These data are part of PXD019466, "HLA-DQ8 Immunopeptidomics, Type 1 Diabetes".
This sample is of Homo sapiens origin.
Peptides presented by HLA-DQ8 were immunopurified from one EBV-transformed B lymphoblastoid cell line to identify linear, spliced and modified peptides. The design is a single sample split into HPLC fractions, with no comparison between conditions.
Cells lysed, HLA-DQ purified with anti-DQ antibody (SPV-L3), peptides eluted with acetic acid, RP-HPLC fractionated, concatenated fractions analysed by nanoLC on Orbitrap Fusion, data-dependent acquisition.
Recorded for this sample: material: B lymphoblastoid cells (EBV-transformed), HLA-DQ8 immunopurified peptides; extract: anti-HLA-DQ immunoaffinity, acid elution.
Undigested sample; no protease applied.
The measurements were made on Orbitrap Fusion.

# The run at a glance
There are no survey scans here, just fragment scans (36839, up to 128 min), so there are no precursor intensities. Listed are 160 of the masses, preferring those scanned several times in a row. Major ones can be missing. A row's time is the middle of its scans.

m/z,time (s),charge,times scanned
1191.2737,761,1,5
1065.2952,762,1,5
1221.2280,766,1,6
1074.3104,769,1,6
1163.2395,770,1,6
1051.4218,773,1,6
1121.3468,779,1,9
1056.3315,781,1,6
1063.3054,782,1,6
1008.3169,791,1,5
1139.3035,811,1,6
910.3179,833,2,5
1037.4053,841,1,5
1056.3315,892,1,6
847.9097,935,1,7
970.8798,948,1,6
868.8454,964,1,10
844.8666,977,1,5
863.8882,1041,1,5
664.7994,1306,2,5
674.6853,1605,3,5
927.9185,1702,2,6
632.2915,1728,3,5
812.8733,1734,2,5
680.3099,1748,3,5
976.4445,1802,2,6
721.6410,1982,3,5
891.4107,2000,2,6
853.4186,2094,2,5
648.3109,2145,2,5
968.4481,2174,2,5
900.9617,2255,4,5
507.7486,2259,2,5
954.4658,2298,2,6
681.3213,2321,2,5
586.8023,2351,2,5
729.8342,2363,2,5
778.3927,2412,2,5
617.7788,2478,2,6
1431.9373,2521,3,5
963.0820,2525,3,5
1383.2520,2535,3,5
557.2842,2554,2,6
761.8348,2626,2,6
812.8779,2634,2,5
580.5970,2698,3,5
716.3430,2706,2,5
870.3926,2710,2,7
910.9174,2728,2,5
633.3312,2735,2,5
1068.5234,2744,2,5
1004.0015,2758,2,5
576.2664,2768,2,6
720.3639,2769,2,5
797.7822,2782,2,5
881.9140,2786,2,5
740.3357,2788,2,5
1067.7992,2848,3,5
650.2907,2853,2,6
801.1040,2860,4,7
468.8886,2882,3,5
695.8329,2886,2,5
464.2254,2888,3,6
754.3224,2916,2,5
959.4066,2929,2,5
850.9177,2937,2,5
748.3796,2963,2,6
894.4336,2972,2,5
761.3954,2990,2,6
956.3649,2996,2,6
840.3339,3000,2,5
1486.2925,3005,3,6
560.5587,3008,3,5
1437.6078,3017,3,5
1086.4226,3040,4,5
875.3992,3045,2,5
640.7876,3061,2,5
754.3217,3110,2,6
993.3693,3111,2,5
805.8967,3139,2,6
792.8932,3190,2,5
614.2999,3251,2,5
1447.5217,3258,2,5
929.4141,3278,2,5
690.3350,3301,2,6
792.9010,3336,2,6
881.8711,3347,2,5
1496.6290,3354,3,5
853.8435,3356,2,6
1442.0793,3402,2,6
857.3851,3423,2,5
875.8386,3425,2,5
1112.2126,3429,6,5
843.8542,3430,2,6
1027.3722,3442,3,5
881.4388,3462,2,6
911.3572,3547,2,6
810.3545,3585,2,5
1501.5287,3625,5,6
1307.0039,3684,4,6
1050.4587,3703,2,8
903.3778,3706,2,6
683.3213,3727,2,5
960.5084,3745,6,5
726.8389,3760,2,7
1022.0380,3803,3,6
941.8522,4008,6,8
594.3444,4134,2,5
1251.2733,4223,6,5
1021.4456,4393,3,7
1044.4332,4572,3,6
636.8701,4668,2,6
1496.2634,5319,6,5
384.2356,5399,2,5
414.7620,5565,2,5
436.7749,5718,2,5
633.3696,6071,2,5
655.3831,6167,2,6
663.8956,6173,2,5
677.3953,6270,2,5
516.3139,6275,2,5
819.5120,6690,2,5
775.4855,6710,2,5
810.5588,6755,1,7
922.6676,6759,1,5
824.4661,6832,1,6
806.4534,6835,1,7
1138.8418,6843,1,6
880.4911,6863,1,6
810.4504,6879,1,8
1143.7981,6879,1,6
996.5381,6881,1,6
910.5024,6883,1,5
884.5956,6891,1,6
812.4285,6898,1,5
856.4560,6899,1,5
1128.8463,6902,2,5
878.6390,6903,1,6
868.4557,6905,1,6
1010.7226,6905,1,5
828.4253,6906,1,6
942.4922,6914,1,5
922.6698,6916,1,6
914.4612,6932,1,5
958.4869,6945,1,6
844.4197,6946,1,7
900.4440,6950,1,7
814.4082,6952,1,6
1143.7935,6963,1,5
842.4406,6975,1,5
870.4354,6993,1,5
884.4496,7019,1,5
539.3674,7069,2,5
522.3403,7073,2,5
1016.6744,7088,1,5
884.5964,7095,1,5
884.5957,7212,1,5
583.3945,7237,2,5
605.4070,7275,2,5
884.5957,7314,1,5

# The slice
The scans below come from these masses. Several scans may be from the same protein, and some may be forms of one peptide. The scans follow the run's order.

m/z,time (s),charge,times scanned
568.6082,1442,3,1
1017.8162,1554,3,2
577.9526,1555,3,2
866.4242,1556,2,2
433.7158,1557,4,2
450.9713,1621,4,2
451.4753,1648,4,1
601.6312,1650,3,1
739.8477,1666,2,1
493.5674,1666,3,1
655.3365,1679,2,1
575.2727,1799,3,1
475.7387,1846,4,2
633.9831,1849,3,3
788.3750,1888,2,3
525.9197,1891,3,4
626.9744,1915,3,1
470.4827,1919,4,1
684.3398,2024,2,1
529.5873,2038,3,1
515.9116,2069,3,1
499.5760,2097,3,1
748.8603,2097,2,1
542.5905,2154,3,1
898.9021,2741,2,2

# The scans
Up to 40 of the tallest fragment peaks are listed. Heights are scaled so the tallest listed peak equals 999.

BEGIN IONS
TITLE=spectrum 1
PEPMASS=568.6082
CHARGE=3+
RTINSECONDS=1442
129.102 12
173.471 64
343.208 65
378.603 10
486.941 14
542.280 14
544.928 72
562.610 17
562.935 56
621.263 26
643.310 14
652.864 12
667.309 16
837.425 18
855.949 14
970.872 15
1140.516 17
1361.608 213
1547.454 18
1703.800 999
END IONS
Best candidate: RFDSDAASPREEPRA (about even, 60%)
Labelled peaks:
y3 343.208
y10++ 542.280
y12++ 643.310
b5 621.263
b12 1361.608
y7-NH3 837.425
precursor-H2O+++ 562.610
precursor-NH3+++ 562.935
precursor 1703.800

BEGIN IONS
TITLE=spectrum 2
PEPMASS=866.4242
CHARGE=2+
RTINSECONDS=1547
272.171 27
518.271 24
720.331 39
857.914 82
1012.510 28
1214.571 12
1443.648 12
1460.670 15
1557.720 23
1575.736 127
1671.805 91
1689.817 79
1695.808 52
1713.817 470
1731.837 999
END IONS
Best candidate: VRFDSDAASPREEPR (highly likely, 90%)
Labelled peaks:
y2 272.171
y9 1012.510
y11 1214.571
b4 518.271
b6 720.331
b13 1460.670
b14 1557.720
b13-NH3 1443.648
precursor-NH3++ 857.914
precursor 1731.837

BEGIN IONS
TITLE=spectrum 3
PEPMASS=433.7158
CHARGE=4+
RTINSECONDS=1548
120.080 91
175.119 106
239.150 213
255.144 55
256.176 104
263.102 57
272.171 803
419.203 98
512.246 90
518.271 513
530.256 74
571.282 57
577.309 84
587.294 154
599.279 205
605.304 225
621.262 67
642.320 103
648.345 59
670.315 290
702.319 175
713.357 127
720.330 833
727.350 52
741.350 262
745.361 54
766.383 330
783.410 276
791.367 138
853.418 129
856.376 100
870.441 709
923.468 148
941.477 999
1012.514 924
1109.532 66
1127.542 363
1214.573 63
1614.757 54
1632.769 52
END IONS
Same neutral mass as scan 2, in a different charge state and at about the same time. Shared peaks include scan 2's b4, b6, y2, y9 and y11.
Best candidate: VRFDSDAASPREEPR (almost certain, 99%)
Labelled peaks:
y1 175.119
y2 272.171
y4 530.256
y6 783.410
y7 870.441
y8 941.477
y9 1012.514
y10 1127.542
y11 1214.573
y14 1632.769
b2 256.176
b4 518.271
b5 605.304
b6 720.330
b7 791.367
y2-NH3 255.144
y4-H2O 512.246
y6-NH3 766.383
y7-NH3 853.418
y8-H2O 923.468
y10-H2O 1109.532
y11-NH3++ 599.279
y14-H2O 1614.757
b2-NH3 239.150
b2-NH3++ 120.080
b5-H2O 587.294
b6-H2O 702.319
a5 577.309
FD internal 263.102
RFD internal 419.203

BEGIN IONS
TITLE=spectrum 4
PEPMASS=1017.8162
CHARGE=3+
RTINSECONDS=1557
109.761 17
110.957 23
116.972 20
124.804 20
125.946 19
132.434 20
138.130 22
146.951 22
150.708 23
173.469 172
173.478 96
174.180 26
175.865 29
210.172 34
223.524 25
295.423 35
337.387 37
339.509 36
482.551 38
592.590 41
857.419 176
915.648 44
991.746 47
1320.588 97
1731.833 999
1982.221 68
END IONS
Best candidate: no peptide assigned

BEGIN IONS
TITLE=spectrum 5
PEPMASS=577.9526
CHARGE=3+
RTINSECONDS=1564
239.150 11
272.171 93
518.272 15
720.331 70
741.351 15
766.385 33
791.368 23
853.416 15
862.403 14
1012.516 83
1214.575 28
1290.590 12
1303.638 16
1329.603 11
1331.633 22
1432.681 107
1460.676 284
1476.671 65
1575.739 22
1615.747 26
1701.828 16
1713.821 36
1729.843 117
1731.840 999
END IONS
Same neutral mass as scan 3, in a different charge state and at about the same time. Shared peaks include that scan's b4, b6, b7, y2, y9 and y11.
Best candidate: VRFDSDAASPREEPR (almost certain, 99%)
Labelled peaks:
y2 272.171
y9 1012.516
y11 1214.575
y12 1329.603
y13 1476.671
b4 518.272
b6 720.331
b7 791.368
b8 862.403
b12 1331.633
b13 1460.676
y6-NH3 766.385
y7-NH3 853.416
y14-NH3 1615.747
b2-NH3 239.150
a12 1303.638
a13 1432.681
precursor 1731.840

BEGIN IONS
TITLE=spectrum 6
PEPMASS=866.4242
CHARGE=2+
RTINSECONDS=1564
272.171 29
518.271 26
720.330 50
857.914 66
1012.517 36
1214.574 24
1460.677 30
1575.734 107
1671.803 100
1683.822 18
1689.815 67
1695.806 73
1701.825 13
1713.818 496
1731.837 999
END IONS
The same precursor as scan 2 and at about the same time. Recurring here: scan 2's b4, b6, b13, y2, y9 and y11.
Best candidate: VRFDSDAASPREEPR (about even, 60%)
Labelled peaks:
y2 272.171
y9 1012.517
y11 1214.574
b4 518.271
b6 720.330
b13 1460.677
precursor-NH3++ 857.914
precursor 1731.837

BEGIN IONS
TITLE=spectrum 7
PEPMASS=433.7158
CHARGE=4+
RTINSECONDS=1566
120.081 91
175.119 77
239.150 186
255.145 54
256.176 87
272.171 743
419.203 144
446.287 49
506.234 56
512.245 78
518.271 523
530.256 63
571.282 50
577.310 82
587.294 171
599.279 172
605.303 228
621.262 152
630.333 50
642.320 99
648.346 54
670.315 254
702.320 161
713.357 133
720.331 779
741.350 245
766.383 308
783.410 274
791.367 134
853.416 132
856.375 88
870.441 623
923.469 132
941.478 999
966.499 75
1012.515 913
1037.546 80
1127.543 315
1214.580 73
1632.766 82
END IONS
Same precursor as scan 3 and at about the same time. Recurring here: scan 3's y4, y6, y7, y8, y9, y10, y11 and y14.
Best candidate: VRFDSDAASPREEPR (almost certain, 99%)
Labelled peaks:
y1 175.119
y2 272.171
y4 530.256
y6 783.410
y7 870.441
y8 941.478
y9 1012.515
y10 1127.543
y11 1214.580
y14 1632.766
b2 256.176
b4 518.271
b5 605.303
b6 720.331
b7 791.367
y2-NH3 255.145
y4-H2O 512.245
y6-NH3 766.383
y7-NH3 853.416
y8-H2O 923.469
y11-NH3++ 599.279
b2-NH3 239.150
b2-NH3++ 120.081
b5-H2O 587.294
b6-H2O 702.320
a5 577.310
RFD internal 419.203
RFDS internal 506.234

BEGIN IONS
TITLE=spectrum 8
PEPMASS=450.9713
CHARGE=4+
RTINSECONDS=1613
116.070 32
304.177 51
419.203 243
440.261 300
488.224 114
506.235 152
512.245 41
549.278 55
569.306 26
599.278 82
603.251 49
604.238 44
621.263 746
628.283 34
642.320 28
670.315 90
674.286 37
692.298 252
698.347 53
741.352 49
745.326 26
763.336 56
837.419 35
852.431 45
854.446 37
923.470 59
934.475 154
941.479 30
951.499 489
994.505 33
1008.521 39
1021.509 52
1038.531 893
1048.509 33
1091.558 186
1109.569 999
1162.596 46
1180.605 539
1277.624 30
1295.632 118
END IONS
Best candidate: RFDSDAASPREEPRAP (almost certain, 99%)
Labelled peaks:
y1 116.070
y4 440.261
y5 569.306
y6 698.347
y7 854.446
y8 951.499
y9 1038.531
y10 1109.569
y11 1180.605
y12 1295.632
b2 304.177
b3 419.203
b4 506.235
b5 621.263
b6 692.298
b7 763.336
y7-NH3 837.419
y8-NH3 934.475
y9-NH3 1021.509
y10-H2O 1091.558
y11-H2O 1162.596
y12-H2O 1277.624
b4-H2O 488.224
b5-H2O 603.251
b5-NH3 604.238
b6-H2O 674.286
b7-H2O 745.326
PREE internal 512.245

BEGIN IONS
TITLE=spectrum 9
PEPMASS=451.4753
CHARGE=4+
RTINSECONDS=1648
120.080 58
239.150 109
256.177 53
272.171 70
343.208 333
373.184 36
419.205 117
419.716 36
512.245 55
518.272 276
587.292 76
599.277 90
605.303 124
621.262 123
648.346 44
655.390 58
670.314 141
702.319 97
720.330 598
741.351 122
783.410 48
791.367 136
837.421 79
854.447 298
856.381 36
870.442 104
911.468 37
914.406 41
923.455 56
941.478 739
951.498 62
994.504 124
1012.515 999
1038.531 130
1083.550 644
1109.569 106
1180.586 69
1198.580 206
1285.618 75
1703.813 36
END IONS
Compared with scan 5, the neutral mass is about 71.04 Da heavier. Shared peaks include that scan's b4, b6 and b7. Shifted by that mass: that scan's y2 to 343.208 (y3 here), y9 to 1083.550 (y10 here), y11 to 1285.618 (y12 here).
Best candidate: VRFDSDAASPREEPRA (almost certain, 99%)
Labelled peaks:
y3 343.208
y7 854.447
y8 941.478
y9 1012.515
y10 1083.550
y11 1198.580
y12 1285.618
y15 1703.813
b2 256.177
b4 518.272
b5 605.303
b6 720.330
b7 791.367
y7-NH3 837.421
y9-H2O 994.504
b2-NH3 239.150
b2-NH3++ 120.080
b5-H2O 587.292
b6-H2O 702.319
RFD internal 419.205
PREE internal 512.245

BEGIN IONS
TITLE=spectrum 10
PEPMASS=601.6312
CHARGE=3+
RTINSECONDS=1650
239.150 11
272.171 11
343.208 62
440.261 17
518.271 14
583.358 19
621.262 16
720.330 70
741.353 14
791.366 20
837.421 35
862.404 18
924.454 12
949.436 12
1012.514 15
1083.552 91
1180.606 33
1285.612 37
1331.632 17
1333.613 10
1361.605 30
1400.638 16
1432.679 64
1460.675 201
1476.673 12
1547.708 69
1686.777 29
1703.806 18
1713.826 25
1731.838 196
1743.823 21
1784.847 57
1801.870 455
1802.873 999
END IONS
The same neutral mass as scan 9, at another charge and at about the same time. The peaks in common include scan 9's b4, b6, b7, y3, y9, y10, y12 and y15.
Best candidate: VRFDSDAASPREEPRA (almost certain, 99%)
Labelled peaks:
y3 343.208
y9 1012.514
y10 1083.552
y12 1285.612
y13 1400.638
y14 1547.708
y15 1703.806
b4 518.271
b6 720.330
b7 791.366
b8 862.404
b9 949.436
b12 1331.632
b13 1460.675
b15 1713.826
y7-NH3 837.421
y8-NH3 924.454
y15-NH3 1686.777
b2-NH3 239.150
a13 1432.679
precursor 1802.873

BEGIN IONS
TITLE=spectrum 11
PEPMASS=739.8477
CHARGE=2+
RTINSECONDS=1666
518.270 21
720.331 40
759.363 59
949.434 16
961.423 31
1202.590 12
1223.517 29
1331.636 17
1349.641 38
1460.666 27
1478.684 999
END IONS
Relative to scan 2, this peptide measures about 253.15 Da lighter. The peaks in common include that scan's b4 and b6. Moved by the same mass: scan 2's y9 to 759.363 (y7 here), y11 to 961.423 (y9 here).
Best candidate: VRFDSDAASPREE (almost certain, 99%)
Labelled peaks:
y7 759.363
y9 961.423
y11 1223.517
b4 518.270
b6 720.331
b9 949.434
b11 1202.590
b12 1331.636
precursor 1478.684

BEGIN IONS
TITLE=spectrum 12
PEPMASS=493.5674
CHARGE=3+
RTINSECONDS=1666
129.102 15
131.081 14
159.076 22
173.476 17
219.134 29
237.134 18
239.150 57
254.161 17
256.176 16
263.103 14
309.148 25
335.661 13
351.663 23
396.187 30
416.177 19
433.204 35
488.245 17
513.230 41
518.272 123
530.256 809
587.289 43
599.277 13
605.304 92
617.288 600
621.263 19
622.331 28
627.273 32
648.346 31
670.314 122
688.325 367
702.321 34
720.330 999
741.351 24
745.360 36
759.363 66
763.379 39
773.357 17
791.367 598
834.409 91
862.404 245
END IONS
Same neutral mass as scan 11, at another charge and at about the same time. Recurring here: that scan's b4, b6 and y7.
Best candidate: VRFDSDAASPREE (almost certain, 99%)
Labelled peaks:
y3 433.204
y4 530.256
y5 617.288
y5++ 309.148
y6 688.325
y7 759.363
b2 256.176
b4 518.272
b5 605.304
b6 720.330
b7 791.367
b7++ 396.187
b8 862.404
y3-NH3 416.177
y4-NH3 513.230
y5-H2O 599.277
y6-H2O 670.314
y6-H2O++ 335.661
y7-H2O 741.351
b2-NH3 239.150
b5-H2O 587.289
b6-H2O 702.321
b6-H2O++ 351.663
b7-H2O 773.357
a8 834.409
AS-CO internal 131.081
AS internal 159.076
PR internal 254.161
FD internal 263.103

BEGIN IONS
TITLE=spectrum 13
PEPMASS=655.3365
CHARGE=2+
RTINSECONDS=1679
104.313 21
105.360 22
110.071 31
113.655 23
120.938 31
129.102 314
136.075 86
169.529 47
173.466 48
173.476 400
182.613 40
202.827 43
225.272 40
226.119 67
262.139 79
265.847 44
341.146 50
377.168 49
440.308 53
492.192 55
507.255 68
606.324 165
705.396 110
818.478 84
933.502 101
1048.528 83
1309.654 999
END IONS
Best candidate: YGGTKVVLDDKD (almost certain, 99%)
Labelled peaks:
y2 262.139
y3 377.168
y4 492.192
b5 507.255
b6 606.324
b7 705.396
b8 818.478
b9 933.502
b10 1048.528
precursor 1309.654
immonium Y 136.075

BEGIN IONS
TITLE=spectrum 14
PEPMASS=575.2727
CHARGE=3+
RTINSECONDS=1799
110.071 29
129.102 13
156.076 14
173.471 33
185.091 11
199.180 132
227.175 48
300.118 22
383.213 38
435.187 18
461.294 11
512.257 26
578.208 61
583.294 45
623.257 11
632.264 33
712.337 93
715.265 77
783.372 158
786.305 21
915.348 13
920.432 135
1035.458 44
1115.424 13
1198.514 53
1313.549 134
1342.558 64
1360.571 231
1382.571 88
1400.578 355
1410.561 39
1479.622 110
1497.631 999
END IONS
Best candidate: ILPSDYDHAEAEARH (almost certain, 99%)
Labelled peaks:
y1 156.076
y3 383.213
y4 512.257
y5 583.294
y6 712.337
y7 783.372
y8 920.432
y9 1035.458
y10 1198.514
y11 1313.549
y12 1400.578
y13 1497.631
b2 227.175
y12-H2O 1382.571
y13-H2O 1479.622
a2 199.180
PS internal 185.091
PSD internal 300.118
PSDYD internal 578.208
PSDYDH internal 715.265
immonium H 110.071

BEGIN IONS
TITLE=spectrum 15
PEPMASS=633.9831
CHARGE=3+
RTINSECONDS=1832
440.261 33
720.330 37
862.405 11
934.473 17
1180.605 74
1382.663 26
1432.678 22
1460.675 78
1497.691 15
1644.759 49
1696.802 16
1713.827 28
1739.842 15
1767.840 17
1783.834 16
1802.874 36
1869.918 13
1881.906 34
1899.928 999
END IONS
Compared with scan 9, this peptide measures about 97.06 Da heavier. Recurring here: that scan's b6. Shifted by that mass: scan 9's y3 to 440.261 (y4 here), y10 to 1180.605 (y11 here), y12 to 1382.663 (y13 here).
Best candidate: VRFDSDAASPREEPRAP (highly likely, 90%)
Labelled peaks:
y4 440.261
y11 1180.605
y13 1382.663
y14 1497.691
y15 1644.759
b6 720.330
b8 862.405
b13 1460.675
b15 1713.827
y8-NH3 934.473
y16-NH3 1783.834
b15-NH3 1696.802
b16-NH3 1767.840
a13 1432.678
precursor 1899.928

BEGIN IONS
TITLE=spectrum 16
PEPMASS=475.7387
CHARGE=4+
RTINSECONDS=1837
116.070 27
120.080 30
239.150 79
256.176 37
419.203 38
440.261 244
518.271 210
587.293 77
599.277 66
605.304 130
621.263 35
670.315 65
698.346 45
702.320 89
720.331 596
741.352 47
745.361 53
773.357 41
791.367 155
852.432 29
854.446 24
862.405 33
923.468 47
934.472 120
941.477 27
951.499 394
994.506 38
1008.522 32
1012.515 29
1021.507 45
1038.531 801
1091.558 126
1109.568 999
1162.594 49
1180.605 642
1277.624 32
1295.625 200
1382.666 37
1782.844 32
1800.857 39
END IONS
Same neutral mass as scan 15, in a different charge state and at about the same time. Recurring here: scan 15's b6, b8, y4, y11 and y13.
Best candidate: VRFDSDAASPREEPRAP (almost certain, 99%)
Labelled peaks:
y1 116.070
y4 440.261
y6 698.346
y7 854.446
y8 951.499
y9 1038.531
y10 1109.568
y11 1180.605
y12 1295.625
y13 1382.666
y16 1800.857
b2 256.176
b4 518.271
b5 605.304
b6 720.331
b7 791.367
b8 862.405
y8-NH3 934.472
y9-NH3 1021.507
y10-H2O 1091.558
y11-H2O 1162.594
y12-H2O 1277.624
y16-H2O 1782.844
b2-NH3 239.150
b2-NH3++ 120.080
b5-H2O 587.293
b6-H2O 702.320
b7-H2O 773.357
RFD internal 419.203

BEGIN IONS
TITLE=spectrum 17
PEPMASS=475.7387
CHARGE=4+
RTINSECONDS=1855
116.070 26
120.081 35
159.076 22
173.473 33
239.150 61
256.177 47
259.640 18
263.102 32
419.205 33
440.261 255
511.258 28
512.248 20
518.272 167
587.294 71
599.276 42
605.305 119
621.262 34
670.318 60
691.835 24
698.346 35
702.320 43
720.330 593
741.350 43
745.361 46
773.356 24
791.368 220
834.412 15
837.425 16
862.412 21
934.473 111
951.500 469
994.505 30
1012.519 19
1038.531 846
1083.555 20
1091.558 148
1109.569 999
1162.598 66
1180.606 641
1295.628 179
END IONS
Same precursor as scan 16 and at about the same time. Recurring here: scan 16's y1, y4, y6, y8, y9, y10, y11 and y12.
Best candidate: VRFDSDAASPREEPRAP (almost certain, 99%)
Labelled peaks:
y1 116.070
y4 440.261
y6 698.346
y8 951.500
y9 1038.531
y10 1109.569
y11 1180.606
y12 1295.628
y13++ 691.835
b2 256.177
b4 518.272
b4++ 259.640
b5 605.305
b6 720.330
b7 791.368
b8 862.412
y7-NH3 837.425
y8-NH3 934.473
y9-NH3++ 511.258
y10-H2O 1091.558
y11-H2O 1162.598
b2-NH3 239.150
b2-NH3++ 120.081
b5-H2O 587.294
b6-H2O 702.320
b7-H2O 773.356
a8 834.412
AS internal 159.076
FD internal 263.102
RFD internal 419.205
PREE internal 512.248

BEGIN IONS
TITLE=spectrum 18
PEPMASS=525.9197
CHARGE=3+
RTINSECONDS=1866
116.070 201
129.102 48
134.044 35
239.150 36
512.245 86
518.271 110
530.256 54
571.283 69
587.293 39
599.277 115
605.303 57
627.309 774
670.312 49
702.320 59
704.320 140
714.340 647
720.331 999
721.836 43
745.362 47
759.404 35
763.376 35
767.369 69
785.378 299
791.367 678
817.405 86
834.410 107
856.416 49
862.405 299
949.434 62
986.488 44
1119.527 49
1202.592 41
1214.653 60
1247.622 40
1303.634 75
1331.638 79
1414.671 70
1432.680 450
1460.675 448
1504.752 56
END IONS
Compared with scan 11, the neutral mass is about 97.06 Da heavier. Recurring here: that scan's b4, b6, b9, b11 and b12. Moved by the same mass: that scan's y7 to 856.416 (y8 here).
Best candidate: VRFDSDAASPREEP (almost certain, 99%)
Labelled peaks:
y1 116.070
y4 530.256
y5 627.309
y6 714.340
y7 785.378
y8 856.416
b4 518.271
b5 605.303
b6 720.331
b7 791.367
b8 862.405
b9 949.434
b11 1202.592
b12 1331.638
b13 1460.675
y4-H2O 512.245
y7-H2O 767.369
b2-NH3 239.150
b5-H2O 587.293
b6-H2O 702.320
b13-H2O++ 721.836
a7 763.376
a8 834.410
a12 1303.634
a13 1432.680

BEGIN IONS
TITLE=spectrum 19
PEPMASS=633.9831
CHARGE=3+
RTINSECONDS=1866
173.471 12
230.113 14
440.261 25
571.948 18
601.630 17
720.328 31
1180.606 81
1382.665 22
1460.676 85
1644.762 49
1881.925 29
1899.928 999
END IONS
The same precursor as scan 15. Recurring here: scan 15's b6, b13, y4, y11, y13 and y15.
Best candidate: VRFDSDAASPREEPRAP (highly likely, 90%)
Labelled peaks:
y4 440.261
y11 1180.606
y13 1382.665
y15 1644.762
b6 720.328
b13 1460.676
precursor 1899.928
AAS internal 230.113

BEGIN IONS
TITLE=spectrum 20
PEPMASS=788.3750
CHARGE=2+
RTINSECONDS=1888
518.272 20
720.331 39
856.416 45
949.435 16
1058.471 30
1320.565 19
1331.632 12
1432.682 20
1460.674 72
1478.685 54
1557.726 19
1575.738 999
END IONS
Same neutral mass as scan 18, in a different charge state and at about the same time. The peaks in common include that scan's b4, b6, b9, b12, b13 and y8.
Best candidate: VRFDSDAASPREEP (highly likely, 90%)
Labelled peaks:
y8 856.416
y10 1058.471
y12 1320.565
b4 518.272
b6 720.331
b9 949.435
b12 1331.632
b13 1460.674
a13 1432.682
precursor 1575.738

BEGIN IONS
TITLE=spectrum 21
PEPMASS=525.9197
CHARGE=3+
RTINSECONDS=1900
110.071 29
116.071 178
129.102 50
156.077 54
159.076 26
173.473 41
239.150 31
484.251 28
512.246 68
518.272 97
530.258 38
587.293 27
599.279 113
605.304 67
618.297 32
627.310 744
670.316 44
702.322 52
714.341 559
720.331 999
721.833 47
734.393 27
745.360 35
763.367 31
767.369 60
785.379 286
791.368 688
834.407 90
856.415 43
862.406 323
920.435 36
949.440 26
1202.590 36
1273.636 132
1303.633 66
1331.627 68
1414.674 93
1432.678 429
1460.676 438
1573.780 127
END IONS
The same precursor as scan 18. Recurring here: scan 18's b12, b13, y1, y4, y5, y6, y7 and y8.
Best candidate: VRFDSDAASPREEP (almost certain, 99%)
Labelled peaks:
y1 116.071
y4 530.258
y5 627.310
y6 714.341
y7 785.379
y8 856.415
b4 518.272
b5 605.304
b6 720.331
b7 791.368
b8 862.406
b9 949.440
b11 1202.590
b12 1331.627
b13 1460.676
y4-H2O 512.246
y7-H2O 767.369
b2-NH3 239.150
b5-H2O 587.293
b6-H2O 702.322
b13-H2O++ 721.833
a8 834.407
a12 1303.633
a13 1432.678
AS internal 159.076

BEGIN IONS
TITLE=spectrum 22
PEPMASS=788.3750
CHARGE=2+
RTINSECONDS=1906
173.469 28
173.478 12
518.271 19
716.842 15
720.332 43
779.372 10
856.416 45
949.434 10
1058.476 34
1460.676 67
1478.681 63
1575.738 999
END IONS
The same precursor as scan 20 and at about the same time. Recurring here: that scan's b4, b6, b9, b13, y8 and y10.
Best candidate: VRFDSDAASPREEP (highly likely, 90%)
Labelled peaks:
y8 856.416
y10 1058.476
b4 518.271
b6 720.332
b9 949.434
b13 1460.676
precursor-H2O++ 779.372
precursor 1575.738

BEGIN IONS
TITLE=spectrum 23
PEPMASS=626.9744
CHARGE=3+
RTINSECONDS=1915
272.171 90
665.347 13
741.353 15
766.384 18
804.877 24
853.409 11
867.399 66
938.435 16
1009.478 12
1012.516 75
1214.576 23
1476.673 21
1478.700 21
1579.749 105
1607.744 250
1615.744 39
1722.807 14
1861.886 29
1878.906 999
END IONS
Relative to scan 5, this peptide measures about 147.07 Da heavier. Recurring here: scan 5's y2, y9, y11 and y13. Shifted by that mass: scan 5's b6 to 867.399 (b7 here), b7 to 938.435 (b8 here), b8 to 1009.478 (b9 here), b12 to 1478.700 (b13 here), b13 to 1607.744 (b14 here).
Best candidate: FVRFDSDAASPREEPR (highly likely, 90%)
Labelled peaks:
y2 272.171
y9 1012.516
y11 1214.576
y13 1476.673
b7 867.399
b8 938.435
b9 1009.478
b13 1478.700
b14 1607.744
y6-NH3 766.384
y7-NH3 853.409
y14-NH3 1615.744
a14 1579.749
precursor 1878.906

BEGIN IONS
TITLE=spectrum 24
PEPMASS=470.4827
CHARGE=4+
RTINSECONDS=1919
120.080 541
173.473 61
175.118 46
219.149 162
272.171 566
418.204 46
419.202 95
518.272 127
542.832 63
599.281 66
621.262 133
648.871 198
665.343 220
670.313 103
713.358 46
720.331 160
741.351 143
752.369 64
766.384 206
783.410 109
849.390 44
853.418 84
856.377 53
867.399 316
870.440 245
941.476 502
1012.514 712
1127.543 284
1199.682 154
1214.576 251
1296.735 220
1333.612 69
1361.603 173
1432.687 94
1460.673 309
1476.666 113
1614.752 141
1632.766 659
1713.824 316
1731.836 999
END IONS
The same neutral mass as scan 23, at another charge and at about the same time. Shared peaks include that scan's b7, y2, y9, y11 and y13.
Best candidate: FVRFDSDAASPREEPR (almost certain, 99%)
Labelled peaks:
y1 175.118
y2 272.171
y6 783.410
y7 870.440
y8 941.476
y9 1012.514
y10 1127.543
y11 1214.576
y13 1476.666
y14 1632.766
y15 1731.836
b5 665.343
b6 752.369
b7 867.399
y6-NH3 766.384
y7-NH3 853.418
y11-NH3++ 599.281
y14-H2O 1614.752
y15-H2O 1713.824
b7-H2O 849.390
a2 219.149
RFD internal 419.202
VRFD internal 518.272
immonium F 120.080

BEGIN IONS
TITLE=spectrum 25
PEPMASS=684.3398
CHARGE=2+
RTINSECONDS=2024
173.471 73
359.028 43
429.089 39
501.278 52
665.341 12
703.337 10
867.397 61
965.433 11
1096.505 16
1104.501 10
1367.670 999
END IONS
Compared with scan 23, this peptide measures about 511.24 Da lighter. The peaks in common include scan 23's b7. Shifted by that mass: that scan's b14 to 1096.505 (b10 here), y9 to 501.278 (y5 here), y11 to 703.337 (y7 here), y13 to 965.433 (y9 here).
Best candidate: FVRFDSDAASPR (highly likely, 90%)
Labelled peaks:
y5 501.278
y7 703.337
y9 965.433
b5 665.341
b7 867.397
b10 1096.505
y10-NH3 1104.501
precursor 1367.670

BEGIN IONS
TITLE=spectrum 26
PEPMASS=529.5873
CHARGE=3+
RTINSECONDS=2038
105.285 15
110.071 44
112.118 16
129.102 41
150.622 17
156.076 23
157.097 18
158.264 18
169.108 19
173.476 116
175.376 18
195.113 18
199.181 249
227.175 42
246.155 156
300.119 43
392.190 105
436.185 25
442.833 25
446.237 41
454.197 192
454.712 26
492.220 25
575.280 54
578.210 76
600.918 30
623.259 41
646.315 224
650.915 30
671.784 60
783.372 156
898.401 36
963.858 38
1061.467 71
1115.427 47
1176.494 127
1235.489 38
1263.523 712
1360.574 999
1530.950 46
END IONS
Against scan 14, this peptide measures about 137.06 Da lighter. Recurring here: that scan's b2. Shifted by that mass: scan 14's y3 to 246.155 (y2 here), y5 to 446.237 (y4 here), y6 to 575.280 (y5 here), y7 to 646.315 (y6 here), y8 to 783.372 (y7 here).
Best candidate: ILPSDYDHAEAEAR (almost certain, 99%)
Labelled peaks:
y2 246.155
y4 446.237
y5 575.280
y6 646.315
y7 783.372
y7++ 392.190
y8 898.401
y9 1061.467
y10 1176.494
y11 1263.523
y12 1360.574
y12+++ 454.197
b2 227.175
y11-H2O++ 623.259
y12-H2O++ 671.784
a2 199.181
PSD internal 300.119
PSDYD internal 578.210
immonium H 110.071

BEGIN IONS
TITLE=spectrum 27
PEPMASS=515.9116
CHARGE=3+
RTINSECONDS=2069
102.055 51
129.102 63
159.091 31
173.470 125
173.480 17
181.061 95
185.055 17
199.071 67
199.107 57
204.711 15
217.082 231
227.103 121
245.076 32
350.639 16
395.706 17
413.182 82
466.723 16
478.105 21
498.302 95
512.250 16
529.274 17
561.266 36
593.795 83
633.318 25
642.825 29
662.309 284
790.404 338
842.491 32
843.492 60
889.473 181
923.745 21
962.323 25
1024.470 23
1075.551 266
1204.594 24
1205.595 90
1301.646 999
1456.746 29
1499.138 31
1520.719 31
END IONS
Best candidate: DEPEWVKTEREQ (almost certain, 99%)
Labelled peaks:
y4 561.266
y5 662.309
y6 790.404
y6++ 395.706
y7 889.473
y8 1075.551
y9 1204.594
y10 1301.646
b2 245.076
y8-H2O++ 529.274
y9-H2O++ 593.795
a2 217.082
EP-CO internal 199.107
EP internal 227.103
PEW internal 413.182
PEWV internal 512.250
immonium E 102.055
immonium W 159.091

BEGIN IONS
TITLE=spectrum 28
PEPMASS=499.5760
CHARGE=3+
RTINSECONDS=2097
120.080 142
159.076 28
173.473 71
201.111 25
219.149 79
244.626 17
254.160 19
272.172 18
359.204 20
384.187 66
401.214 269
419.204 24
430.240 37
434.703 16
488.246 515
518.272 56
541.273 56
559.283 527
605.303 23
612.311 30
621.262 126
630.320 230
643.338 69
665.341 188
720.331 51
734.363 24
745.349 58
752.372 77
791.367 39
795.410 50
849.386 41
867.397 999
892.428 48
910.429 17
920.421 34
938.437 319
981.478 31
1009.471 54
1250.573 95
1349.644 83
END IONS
Against scan 25, this peptide measures about 129.04 Da heavier. The peaks in common include scan 25's b5 and b7. Moved by the same mass: that scan's y5 to 630.320 (y6 here).
Best candidate: FVRFDSDAASPRE (almost certain, 99%)
Labelled peaks:
y3 401.214
y3++ 201.111
y4 488.246
y4++ 244.626
y5 559.283
y6 630.320
y7 745.349
y11 1250.573
b5 665.341
b6 752.372
b7 867.397
b8 938.437
b9 1009.471
y3-NH3 384.187
y5-H2O 541.273
y6-H2O 612.311
b6-H2O 734.363
b7-H2O 849.386
b8-H2O 920.421
a2 219.149
a9 981.478
AS internal 159.076
PR internal 254.160
RFD internal 419.204
VRFD internal 518.272
immonium F 120.080

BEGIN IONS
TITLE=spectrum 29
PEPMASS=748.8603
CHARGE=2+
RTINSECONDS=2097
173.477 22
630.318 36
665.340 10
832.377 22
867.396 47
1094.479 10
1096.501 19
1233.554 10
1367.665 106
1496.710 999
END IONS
The same neutral mass as scan 28, in a different charge state and at about the same time. Recurring here: that scan's b5, b7 and y6.
Best candidate: FVRFDSDAASPRE (highly likely, 90%)
Labelled peaks:
y6 630.318
y8 832.377
y10 1094.479
b5 665.340
b7 867.396
b10 1096.501
y11-NH3 1233.554
precursor 1496.710

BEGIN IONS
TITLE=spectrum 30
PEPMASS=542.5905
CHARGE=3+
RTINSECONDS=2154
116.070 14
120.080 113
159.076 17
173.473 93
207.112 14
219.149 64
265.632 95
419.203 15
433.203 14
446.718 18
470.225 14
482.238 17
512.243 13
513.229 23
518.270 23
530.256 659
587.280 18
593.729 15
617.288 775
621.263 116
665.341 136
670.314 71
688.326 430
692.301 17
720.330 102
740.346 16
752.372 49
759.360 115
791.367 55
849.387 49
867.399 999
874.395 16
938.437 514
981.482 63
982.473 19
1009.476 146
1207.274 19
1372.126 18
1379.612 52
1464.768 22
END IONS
Compared with scan 28, the neutral mass is about 129.04 Da heavier. The peaks in common include scan 28's b5, b6, b7, b8 and b9. Shifted by that mass, divided by the ion's charge: scan 28's y3 to 530.256 (y4 here), y3++ to 265.632 (y4++ here), y4 to 617.288 (y5 here), y5 to 688.326 (y6 here), y6 to 759.360 (y7 here).
Best candidate: FVRFDSDAASPREE (almost certain, 99%)
Labelled peaks:
y3 433.203
y4 530.256
y4++ 265.632
y5 617.288
y6 688.326
y7 759.360
y8 874.395
y12 1379.612
b5 665.341
b6 752.372
b7 867.399
b8 938.437
b9 1009.476
y4-H2O 512.243
y4-NH3 513.229
y6-H2O 670.314
b7-H2O 849.387
a2 219.149
a9 981.482
AS internal 159.076
RFD internal 419.203
VRFD internal 518.270
immonium F 120.080

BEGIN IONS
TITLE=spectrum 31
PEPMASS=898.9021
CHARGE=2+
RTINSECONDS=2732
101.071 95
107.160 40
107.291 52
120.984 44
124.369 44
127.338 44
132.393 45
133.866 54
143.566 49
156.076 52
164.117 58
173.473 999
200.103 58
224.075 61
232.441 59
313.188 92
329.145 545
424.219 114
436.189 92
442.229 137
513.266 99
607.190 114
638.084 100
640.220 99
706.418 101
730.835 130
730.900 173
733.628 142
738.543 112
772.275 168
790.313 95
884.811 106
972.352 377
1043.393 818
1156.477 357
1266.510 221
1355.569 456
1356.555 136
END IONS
Best candidate: AEQLAQIAAENEEDEH (almost certain, 99%)
Labelled peaks:
y1 156.076
y6 772.275
y8 972.352
y9 1043.393
y10 1156.477
y12 1355.569
b3 329.145
b4 442.229
b5 513.266
y5-H2O 640.220
y11-H2O 1266.510
b4-H2O 424.219
AQ internal 200.103
QLA internal 313.188
immonium Q 101.071

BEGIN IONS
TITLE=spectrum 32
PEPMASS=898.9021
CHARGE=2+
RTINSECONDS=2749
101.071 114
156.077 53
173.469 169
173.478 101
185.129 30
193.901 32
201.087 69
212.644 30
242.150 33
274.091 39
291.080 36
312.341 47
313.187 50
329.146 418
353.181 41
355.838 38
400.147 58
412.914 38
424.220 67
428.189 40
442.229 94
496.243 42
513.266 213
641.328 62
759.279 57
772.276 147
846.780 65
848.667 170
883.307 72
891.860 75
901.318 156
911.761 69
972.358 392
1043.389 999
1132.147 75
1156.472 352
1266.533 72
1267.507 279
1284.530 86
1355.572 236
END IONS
The same precursor as scan 31 and at about the same time. The peaks in common include scan 31's b4, b5, y1, y6, y8, y9, y10 and y12.
Best candidate: AEQLAQIAAENEEDEH (almost certain, 99%)
Labelled peaks:
y1 156.077
y3 400.147
y6 772.276
y7 901.318
y8 972.358
y9 1043.389
y10 1156.472
y11 1284.530
y12 1355.572
b2 201.087
b3 329.146
b4 442.229
b5 513.266
b6 641.328
y7-H2O 883.307
y11-H2O 1266.533
y11-NH3 1267.507
b4-H2O 424.220
b5-NH3 496.243
LA internal 185.129
QL internal 242.150
QLA internal 313.187
immonium Q 101.071

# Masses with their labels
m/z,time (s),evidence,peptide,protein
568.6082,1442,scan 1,RFDSDAASPREEPRA (uncertain),"HLA-B, if the peptide is right"
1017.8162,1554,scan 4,unlabelled,-
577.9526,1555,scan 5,VRFDSDAASPREEPR,HLA-B
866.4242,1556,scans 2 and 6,VRFDSDAASPREEPR,HLA-B
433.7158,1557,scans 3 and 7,VRFDSDAASPREEPR,HLA-B
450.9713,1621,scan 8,RFDSDAASPREEPRAP,HLA-B
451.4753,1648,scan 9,VRFDSDAASPREEPRA,HLA-B
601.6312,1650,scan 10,VRFDSDAASPREEPRA,HLA-B
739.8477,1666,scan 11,VRFDSDAASPREE,HLA-B
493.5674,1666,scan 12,VRFDSDAASPREE,HLA-B
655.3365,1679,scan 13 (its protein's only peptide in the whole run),YGGTKVVLDDKD,HSPE1 (rests on one peptide)
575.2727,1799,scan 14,ILPSDYDHAEAEARH,CALU
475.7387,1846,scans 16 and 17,VRFDSDAASPREEPRAP,HLA-B
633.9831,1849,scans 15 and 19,VRFDSDAASPREEPRAP,HLA-B
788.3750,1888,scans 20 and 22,VRFDSDAASPREEP,HLA-B
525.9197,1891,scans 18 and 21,VRFDSDAASPREEP,HLA-B
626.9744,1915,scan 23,FVRFDSDAASPREEPR,HLA-B
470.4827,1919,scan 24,FVRFDSDAASPREEPR,HLA-B
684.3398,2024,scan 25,FVRFDSDAASPR,HLA-B (or a close relative)
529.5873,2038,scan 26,ILPSDYDHAEAEAR,CALU
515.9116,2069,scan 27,DEPEWVKTEREQ,CALU
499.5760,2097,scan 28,FVRFDSDAASPRE,HLA-B
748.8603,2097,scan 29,FVRFDSDAASPRE,HLA-B
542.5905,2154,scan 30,FVRFDSDAASPREE,HLA-B
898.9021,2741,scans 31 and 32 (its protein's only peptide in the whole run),AEQLAQIAAENEEDEH,ARHGDIA (rests on one peptide)

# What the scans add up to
- Scans 2, 3, 5, 7, 8, 9, 10, 11, 12, 15, 16, 17, 18, 19, 20, 21, 22, 23, 24, 25, 28, 29 and 30: 10 peptides of HLA class I histocompatibility antigen, B alpha chain (HLA-B, P01889). These scans cover residues 57-74 of its 362 residues. 1 of the peptides could also come from a close relative. Scans 1 and 6 may belong here too.
- Scans 14, 26 and 27: 3 peptides of Calumenin (CALU, O43852). These scans cover residues 225-236 and 258-272 of its 315 residues.